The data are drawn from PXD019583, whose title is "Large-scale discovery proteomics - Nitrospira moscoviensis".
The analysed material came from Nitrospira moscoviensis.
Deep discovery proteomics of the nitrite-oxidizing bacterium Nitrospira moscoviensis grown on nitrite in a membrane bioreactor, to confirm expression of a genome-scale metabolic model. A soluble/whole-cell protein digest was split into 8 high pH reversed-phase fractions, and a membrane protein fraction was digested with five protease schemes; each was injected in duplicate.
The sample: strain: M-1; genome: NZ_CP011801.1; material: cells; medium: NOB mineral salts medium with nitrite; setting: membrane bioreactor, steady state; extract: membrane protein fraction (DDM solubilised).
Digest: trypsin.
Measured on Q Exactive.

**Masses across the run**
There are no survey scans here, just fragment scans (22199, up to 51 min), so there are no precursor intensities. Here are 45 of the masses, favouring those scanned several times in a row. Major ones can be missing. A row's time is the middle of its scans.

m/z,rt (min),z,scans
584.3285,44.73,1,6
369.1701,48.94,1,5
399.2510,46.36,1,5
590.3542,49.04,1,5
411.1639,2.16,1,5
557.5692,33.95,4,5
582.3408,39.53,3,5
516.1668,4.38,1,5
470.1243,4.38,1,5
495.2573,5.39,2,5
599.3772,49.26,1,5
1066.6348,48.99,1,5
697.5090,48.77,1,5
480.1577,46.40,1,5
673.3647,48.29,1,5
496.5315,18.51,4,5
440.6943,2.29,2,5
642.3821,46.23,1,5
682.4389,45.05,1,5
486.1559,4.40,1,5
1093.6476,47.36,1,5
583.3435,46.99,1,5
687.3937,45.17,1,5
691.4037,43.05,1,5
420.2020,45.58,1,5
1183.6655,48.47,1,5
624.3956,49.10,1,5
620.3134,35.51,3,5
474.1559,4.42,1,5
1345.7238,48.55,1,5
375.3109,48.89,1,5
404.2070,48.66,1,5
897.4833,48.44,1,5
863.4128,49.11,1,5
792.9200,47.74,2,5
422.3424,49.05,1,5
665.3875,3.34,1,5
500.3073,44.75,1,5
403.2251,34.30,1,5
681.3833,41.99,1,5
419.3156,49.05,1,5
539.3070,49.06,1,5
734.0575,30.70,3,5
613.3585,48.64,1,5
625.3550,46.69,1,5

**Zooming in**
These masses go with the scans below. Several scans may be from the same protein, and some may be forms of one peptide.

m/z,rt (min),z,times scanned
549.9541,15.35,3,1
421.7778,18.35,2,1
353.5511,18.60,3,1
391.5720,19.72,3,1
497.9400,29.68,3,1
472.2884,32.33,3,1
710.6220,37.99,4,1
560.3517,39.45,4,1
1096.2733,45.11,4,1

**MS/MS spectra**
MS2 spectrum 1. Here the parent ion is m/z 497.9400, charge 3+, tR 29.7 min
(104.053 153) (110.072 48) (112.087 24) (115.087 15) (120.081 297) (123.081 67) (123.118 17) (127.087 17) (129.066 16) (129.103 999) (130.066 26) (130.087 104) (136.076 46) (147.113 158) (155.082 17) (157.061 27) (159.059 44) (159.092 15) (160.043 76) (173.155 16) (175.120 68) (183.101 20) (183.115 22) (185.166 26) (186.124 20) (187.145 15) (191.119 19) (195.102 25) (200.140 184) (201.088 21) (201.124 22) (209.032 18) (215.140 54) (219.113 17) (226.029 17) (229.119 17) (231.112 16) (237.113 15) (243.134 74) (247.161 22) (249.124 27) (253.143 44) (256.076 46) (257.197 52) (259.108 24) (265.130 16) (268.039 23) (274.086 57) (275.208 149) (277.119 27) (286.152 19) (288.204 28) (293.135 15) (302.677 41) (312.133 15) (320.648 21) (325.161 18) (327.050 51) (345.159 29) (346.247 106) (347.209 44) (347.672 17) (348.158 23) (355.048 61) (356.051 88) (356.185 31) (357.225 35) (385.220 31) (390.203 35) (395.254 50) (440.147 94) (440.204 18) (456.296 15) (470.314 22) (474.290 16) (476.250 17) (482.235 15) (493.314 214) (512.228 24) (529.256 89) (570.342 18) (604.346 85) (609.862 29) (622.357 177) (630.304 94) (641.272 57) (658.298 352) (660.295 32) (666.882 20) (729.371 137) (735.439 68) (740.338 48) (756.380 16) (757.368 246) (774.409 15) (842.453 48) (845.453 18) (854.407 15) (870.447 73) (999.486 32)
Proposed peptide: no confident match

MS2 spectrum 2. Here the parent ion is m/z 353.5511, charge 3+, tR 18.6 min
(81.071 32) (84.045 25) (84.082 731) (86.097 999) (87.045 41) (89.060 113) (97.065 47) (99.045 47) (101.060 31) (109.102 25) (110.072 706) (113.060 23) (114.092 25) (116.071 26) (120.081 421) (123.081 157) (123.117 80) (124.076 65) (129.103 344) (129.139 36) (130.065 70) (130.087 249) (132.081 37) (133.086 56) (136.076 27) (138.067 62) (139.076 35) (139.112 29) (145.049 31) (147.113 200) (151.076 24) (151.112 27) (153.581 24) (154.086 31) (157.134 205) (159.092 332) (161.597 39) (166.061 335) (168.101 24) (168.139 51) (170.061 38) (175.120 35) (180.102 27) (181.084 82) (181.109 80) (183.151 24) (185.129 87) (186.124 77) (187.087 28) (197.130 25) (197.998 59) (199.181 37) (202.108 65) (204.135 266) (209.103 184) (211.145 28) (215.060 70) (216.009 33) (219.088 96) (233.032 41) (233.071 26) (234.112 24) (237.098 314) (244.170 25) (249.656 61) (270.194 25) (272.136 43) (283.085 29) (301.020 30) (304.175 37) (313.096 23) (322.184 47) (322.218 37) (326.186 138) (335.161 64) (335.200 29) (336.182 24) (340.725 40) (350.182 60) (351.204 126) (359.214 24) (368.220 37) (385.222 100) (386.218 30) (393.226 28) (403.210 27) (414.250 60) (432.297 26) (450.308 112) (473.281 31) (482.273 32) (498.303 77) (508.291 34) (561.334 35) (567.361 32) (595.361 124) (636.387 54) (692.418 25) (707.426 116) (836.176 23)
Proposed peptide: IIRDPLFGK - 0.99
From: KOW domain-containing protein (NITMOv2_3301, A0A0K2GFR2)
Peaks accounted for: 86.10 [immonium L/I] | 84.08 [immonium K-NH3] | 120.08 [immonium F] | 129.10 [y1-H2O] | 204.14 [y2] | 130.09 [y1-NH3] | 147.11 [y1] | 351.20 [y3] | 595.36 [b5] | 385.22 [internal-IRD] | 498.30 [b4] | 186.12 [y2-H2O] | 249.66 [b4^2] | 199.18 [a2] | 567.36 [a5] | 482.27 [internal-IRDP] | 473.28 [y8^2]

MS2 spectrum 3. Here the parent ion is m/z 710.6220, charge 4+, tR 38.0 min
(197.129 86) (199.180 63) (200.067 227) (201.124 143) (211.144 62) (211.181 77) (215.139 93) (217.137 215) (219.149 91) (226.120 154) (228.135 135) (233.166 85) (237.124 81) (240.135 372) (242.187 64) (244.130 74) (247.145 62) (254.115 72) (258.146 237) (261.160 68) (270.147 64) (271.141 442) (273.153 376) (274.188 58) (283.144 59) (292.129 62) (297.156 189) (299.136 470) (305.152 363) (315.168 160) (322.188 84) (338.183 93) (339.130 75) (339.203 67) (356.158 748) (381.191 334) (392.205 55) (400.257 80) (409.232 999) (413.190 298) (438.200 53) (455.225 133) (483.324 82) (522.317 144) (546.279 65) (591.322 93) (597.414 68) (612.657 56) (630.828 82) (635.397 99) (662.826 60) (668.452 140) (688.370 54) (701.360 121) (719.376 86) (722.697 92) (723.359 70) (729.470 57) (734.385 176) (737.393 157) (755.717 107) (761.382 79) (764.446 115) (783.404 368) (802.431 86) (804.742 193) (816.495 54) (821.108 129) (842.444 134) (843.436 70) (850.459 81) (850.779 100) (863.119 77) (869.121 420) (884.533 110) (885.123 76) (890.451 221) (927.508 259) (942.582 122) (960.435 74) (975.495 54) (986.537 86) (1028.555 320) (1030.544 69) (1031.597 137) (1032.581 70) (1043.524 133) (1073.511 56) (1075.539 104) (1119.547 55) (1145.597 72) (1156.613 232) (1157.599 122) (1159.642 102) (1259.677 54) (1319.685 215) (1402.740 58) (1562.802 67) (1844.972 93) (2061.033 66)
Proposed peptide: GIGSLFVTNDREIIGILTDTDMM[Oxidation]RR - 0.55; GIGSLFVTNDREIIGILTDTDM[Oxidation]MRR - 0.35
Localization is not certain.
From: CBS domain-containing protein (NITMOv2_1775, A0A0K2GB69)
Fragments explained for the leading candidate: 273.15 [y4-CH4SO^2] | 305.15 [y4^2] | 381.19 [y6-CH4SO^2] | 413.19 [y6^2] | 890.45 [y23^3] | 804.74 [y20^3] | 297.16 [b4-H2O] | 315.17 [b4] | 228.14 [b3] | 842.44 [y21^3] | 755.72 [y19^3] | 722.70 [y18^3] | 719.38 [y12^2] | 630.83 [y11-CH4SO^2] | 662.83 [y11^2] | 1402.74 [b13] | 612.66 [y15^3]

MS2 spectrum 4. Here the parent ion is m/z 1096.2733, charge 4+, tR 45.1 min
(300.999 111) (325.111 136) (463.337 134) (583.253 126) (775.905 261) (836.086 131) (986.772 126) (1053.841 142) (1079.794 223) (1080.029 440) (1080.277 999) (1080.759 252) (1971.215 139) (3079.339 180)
Proposed peptide: not identified

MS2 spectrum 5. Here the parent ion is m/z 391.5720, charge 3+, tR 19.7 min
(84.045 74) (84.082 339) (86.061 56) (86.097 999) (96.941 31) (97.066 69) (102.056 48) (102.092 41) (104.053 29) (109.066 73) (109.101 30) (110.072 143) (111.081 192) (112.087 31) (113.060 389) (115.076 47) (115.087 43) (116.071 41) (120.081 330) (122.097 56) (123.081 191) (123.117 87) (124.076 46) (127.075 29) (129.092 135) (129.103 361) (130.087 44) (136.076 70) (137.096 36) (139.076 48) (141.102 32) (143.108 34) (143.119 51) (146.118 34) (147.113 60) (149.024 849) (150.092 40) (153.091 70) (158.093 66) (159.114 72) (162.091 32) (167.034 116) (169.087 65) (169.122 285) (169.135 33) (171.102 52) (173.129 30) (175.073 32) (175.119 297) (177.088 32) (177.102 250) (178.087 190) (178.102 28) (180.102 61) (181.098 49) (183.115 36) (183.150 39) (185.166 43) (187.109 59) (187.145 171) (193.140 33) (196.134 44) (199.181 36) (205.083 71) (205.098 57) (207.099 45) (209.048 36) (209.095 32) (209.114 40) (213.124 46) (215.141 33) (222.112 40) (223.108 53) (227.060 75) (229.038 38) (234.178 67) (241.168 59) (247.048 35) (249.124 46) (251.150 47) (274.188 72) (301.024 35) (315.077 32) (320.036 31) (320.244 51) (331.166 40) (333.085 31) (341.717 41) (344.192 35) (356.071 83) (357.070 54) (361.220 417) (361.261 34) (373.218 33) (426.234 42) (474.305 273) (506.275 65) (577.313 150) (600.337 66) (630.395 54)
Proposed peptide: DSKLVGVISVR - 0.99
From: CBS domain-containing protein (NITMOv2_1775, A0A0K2GB69)
Peaks accounted for: 86.10 [immonium L/I] | 361.22 [y3] | 84.08 [immonium K-NH3] | 175.12 [y1] | 474.31 [y4] | 274.19 [y2] | 600.34 [b6] | 158.09 [y1-NH3] | 630.40 [y6] | 426.23 [b4-H2O] | 344.19 [y3-NH3] | 175.07 [a2] | 112.09 [immonium R-NH3]

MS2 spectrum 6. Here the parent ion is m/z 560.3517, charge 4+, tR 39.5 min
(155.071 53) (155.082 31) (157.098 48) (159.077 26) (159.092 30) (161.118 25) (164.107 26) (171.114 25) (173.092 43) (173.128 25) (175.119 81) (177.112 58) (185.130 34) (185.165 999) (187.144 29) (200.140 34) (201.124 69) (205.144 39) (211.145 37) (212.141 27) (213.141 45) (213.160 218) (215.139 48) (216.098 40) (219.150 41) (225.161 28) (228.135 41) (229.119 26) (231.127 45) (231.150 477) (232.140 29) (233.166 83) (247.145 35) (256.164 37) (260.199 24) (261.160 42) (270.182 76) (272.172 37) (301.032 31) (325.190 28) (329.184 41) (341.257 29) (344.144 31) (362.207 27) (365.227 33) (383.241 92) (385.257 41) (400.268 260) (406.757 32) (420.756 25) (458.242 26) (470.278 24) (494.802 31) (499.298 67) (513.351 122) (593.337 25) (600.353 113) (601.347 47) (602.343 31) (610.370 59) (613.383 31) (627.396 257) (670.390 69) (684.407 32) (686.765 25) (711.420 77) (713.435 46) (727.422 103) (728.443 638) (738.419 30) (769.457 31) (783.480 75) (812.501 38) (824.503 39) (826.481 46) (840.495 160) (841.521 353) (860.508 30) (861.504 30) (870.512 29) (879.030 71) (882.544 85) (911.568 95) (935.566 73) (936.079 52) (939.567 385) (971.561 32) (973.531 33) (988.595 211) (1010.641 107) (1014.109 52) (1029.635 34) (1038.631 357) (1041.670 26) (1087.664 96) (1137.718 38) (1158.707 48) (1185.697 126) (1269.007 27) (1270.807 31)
Proposed peptide: LVGVISVRDLVVFLTNLPRK - 0.98
From: CBS domain-containing protein (NITMOv2_1775, A0A0K2GB69)
Peaks accounted for: 185.17 [a2] | 728.44 [y6] | 939.57 [b9] | 841.52 [y7] | 400.27 [y3] | 627.40 [y5] | 213.16 [b2] | 988.60 [y8] | 513.35 [y4] | 1087.66 [y9] | 911.57 [a9] | 383.24 [y3-NH3] | 233.17 [internal-FL-CO] | 711.42 [y6-NH3] | 270.18 [b3] | 935.57 [y16^2] | 879.03 [y15^2] | 201.12 [internal-IS] | 610.37 [y5-NH3] | 215.14 [internal-LT] | 157.10 [internal-VG] | 261.16 [internal-FL] | 329.18 [internal-LTN] | 228.14 [internal-NL] | 219.15 [internal-VF-CO] | 216.10 [internal-TN] | 824.50 [y7-NH3] | 211.15 [internal-LP] | 256.16 [internal-VGV] | 247.15 [internal-VF] | 200.14 [internal-NL-CO] | 971.56 [y8-NH3] | 494.80 [y8^2] | 870.51 [y15-NH3^2] | 187.14 [internal-LT-CO] | 325.19 [internal-NLP] | 362.21 [internal-FLT] | 229.12 [internal-DL] | 173.13 [internal-IS-CO]

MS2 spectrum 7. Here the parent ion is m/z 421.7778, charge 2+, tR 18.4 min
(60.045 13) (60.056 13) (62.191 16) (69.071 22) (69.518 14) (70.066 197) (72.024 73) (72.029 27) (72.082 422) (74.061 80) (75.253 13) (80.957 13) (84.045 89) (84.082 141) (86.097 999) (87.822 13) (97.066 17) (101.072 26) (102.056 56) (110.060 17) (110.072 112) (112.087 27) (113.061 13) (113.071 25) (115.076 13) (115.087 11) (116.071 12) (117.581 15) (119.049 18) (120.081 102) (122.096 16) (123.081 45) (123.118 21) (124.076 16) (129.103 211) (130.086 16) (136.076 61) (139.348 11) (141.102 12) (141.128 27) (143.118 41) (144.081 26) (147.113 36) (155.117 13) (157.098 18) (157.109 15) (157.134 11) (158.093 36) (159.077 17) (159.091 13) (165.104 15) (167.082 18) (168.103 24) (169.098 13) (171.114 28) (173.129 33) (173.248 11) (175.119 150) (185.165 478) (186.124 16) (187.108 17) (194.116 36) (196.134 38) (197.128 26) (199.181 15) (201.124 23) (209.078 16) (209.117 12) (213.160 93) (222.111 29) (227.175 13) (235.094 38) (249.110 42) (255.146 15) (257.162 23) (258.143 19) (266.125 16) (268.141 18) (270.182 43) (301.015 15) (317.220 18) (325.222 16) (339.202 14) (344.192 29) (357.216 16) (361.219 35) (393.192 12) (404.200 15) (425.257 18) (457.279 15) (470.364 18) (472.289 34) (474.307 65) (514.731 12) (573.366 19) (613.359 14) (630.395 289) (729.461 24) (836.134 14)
Relative to scan 5, the neutral mass is about 330.15 Da lighter. The peaks in common include scan 5's y1, y3, y4 and y6. Moved by the same mass: scan 5's b6 to 270.18 (b3 here).
Proposed peptide: LVGVISVR - 0.99
From: CBS domain-containing protein (NITMOv2_1775, A0A0K2GB69)
Peaks accounted for: 86.10 [immonium L/I] | 185.17 [a2] | 72.08 [immonium V] | 630.40 [y6] | 129.10 [internal-VG-CO] | 175.12 [y1] | 213.16 [b2] | 474.31 [y4] | 270.18 [b3] | 158.09 [y1-NH3] | 361.22 [y3] | 173.13 [internal-IS-CO] | 344.19 [y3-NH3] | 112.09 [immonium R-NH3] | 729.46 [y7] | 201.12 [internal-IS] | 257.16 [y2-NH3] | 573.37 [y5] | 157.10 [internal-VG] | 187.11 [internal-SV] | 357.22 [internal-GVIS] | 157.11 [y1-H2O] | 457.28 [y4-NH3] | 613.36 [y6-NH3] | 169.10 [internal-SV-H2O] | 60.05 [immonium S]

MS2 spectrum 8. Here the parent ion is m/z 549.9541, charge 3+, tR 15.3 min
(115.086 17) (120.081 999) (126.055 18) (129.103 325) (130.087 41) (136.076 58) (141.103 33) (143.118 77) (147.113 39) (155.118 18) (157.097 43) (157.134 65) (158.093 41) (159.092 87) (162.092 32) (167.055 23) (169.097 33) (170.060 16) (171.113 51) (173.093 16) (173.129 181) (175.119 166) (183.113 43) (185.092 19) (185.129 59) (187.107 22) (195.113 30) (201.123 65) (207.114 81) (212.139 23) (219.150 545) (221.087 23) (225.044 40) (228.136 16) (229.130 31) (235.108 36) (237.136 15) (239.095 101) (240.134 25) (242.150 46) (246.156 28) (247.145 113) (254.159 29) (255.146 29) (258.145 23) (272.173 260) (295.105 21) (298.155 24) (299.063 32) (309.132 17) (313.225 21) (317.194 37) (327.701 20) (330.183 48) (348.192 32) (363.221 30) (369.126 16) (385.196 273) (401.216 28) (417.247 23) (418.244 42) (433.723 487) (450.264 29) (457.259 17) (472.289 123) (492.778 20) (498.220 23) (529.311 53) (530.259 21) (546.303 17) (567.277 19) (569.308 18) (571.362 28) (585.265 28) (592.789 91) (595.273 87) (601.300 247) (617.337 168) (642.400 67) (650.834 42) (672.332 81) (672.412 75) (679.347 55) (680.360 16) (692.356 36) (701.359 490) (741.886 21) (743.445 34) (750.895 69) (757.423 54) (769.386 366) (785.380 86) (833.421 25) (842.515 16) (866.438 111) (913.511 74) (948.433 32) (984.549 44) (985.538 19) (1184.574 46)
Proposed peptide: FVTVPRDTDAQTAAR - 0.99
From: CBS domain-containing protein (NITMOv2_1775, A0A0K2GB69)
Peaks accounted for: 120.08 [immonium F] | 219.15 [a2] | 701.36 [y13^2] | 601.30 [y11^2] | 173.13 [internal-VT-CO] | 617.34 [y6] | 175.12 [y1] | 247.15 [b2] | 592.79 [y11-NH3^2] | 750.90 [y14^2] | 201.12 [internal-VT] | 330.18 [b3-H2O] | 1184.57 [y11-NH3] | 183.11 [internal-VT-H2O] | 418.24 [y4] | 650.83 [y12^2] | 158.09 [y1-NH3] | 317.19 [y3] | 692.36 [y13-H2O^2] | 348.19 [b3] | 948.43 [y9] | 229.13 [b2-H2O] | 254.16 [internal-PR] | 585.27 [internal-PRDTD] | 246.16 [y2] | 401.22 [y4-NH3] | 833.42 [y8] | 741.89 [y14-H2O^2] | 546.30 [y5] | 173.09 [internal-TA]
Another precursor seems to contribute: FSPPAAEEPR [z=2] - 235.11 [b2] | 272.17 [y2] | 530.26 [y4] | 672.33 [y6] | 769.39 [y7] | 866.44 [y8]

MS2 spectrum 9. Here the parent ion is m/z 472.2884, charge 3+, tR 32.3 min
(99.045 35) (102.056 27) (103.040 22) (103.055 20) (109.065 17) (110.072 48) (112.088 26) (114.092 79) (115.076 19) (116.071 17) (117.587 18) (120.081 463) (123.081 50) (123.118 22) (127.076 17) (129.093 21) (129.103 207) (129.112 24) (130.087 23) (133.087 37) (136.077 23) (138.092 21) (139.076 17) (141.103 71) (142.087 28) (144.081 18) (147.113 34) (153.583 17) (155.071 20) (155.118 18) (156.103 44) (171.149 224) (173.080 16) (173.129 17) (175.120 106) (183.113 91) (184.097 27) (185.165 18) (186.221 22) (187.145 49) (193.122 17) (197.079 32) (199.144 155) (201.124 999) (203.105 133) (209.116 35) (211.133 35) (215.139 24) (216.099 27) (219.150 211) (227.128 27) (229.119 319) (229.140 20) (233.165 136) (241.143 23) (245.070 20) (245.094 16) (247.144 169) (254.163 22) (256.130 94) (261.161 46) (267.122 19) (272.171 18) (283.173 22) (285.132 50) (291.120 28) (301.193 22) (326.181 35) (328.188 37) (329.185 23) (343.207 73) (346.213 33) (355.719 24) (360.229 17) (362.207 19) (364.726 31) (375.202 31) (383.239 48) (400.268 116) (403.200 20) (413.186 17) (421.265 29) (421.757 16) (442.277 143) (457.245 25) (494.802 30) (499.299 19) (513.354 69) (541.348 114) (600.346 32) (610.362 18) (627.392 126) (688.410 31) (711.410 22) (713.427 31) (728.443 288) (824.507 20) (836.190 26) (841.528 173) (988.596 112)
Relative to scan 6, this peptide measures about 823.53 Da lighter. Shared peaks include scan 6's y3, y4, y5, y6, y7, y8 and y8^2.
Proposed peptide: DLVVFLTNLPRK - 0.99
From: CBS domain-containing protein (NITMOv2_1775, A0A0K2GB69)
Peaks accounted for: 201.12 [a2] | 120.08 [immonium F] | 229.12 [b2] | 728.44 [y6] | 171.15 [internal-VV-CO] | 219.15 [internal-VF-CO] | 129.10 [y1-H2O] | 841.53 [y7] | 247.14 [internal-VF] | 199.14 [internal-VV] | 233.17 [internal-FL-CO] | 627.39 [y5] | 400.27 [y3] | 988.60 [y8] | 513.35 [y4] | 187.15 [internal-LT-CO] | 383.24 [y3-NH3] | 261.16 [internal-FL] | 328.19 [b3] | 147.11 [y1] | 346.21 [internal-VVF] | 364.73 [y6^2] | 494.80 [y8^2] | 421.27 [y7^2] | 216.10 [internal-TN] | 112.09 [immonium R-NH3] | 215.14 [internal-LT] | 355.72 [y6-H2O^2] | 130.09 [y1-NH3] | 329.19 [internal-LTN] | 254.16 [internal-PR] | 711.41 [y6-NH3] | 824.51 [y7-NH3] | 362.21 [internal-FLT] | 610.36 [y5-NH3] | 360.23 [internal-VFL]

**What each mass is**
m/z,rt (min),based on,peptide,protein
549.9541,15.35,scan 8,FVTVPRDTDAQTAAR,CBS domain-containing protein (A0A0K2GB69)
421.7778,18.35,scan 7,LVGVISVR,CBS domain-containing protein (A0A0K2GB69)
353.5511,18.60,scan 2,IIRDPLFGK,KOW domain-containing protein (A0A0K2GFR2)
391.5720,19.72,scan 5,DSKLVGVISVR,CBS domain-containing protein (A0A0K2GB69)
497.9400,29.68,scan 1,unlabelled,-
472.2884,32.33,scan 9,DLVVFLTNLPRK,CBS domain-containing protein (A0A0K2GB69)
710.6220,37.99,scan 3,GIGSLFVTNDREIIGILTDTDMM[Oxidation]RR (site uncertain),CBS domain-containing protein (A0A0K2GB69)
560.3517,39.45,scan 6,LVGVISVRDLVVFLTNLPRK,CBS domain-containing protein (A0A0K2GB69)
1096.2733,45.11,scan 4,unlabelled,-

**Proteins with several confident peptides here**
- Scans 3, 5, 6, 7, 8 and 9: 6 peptides of CBS domain-containing protein (NITMOv2_1775, A0A0K2GB69). These scans cover residues 14-28, 34-58 and 108-130 of its 130 residues.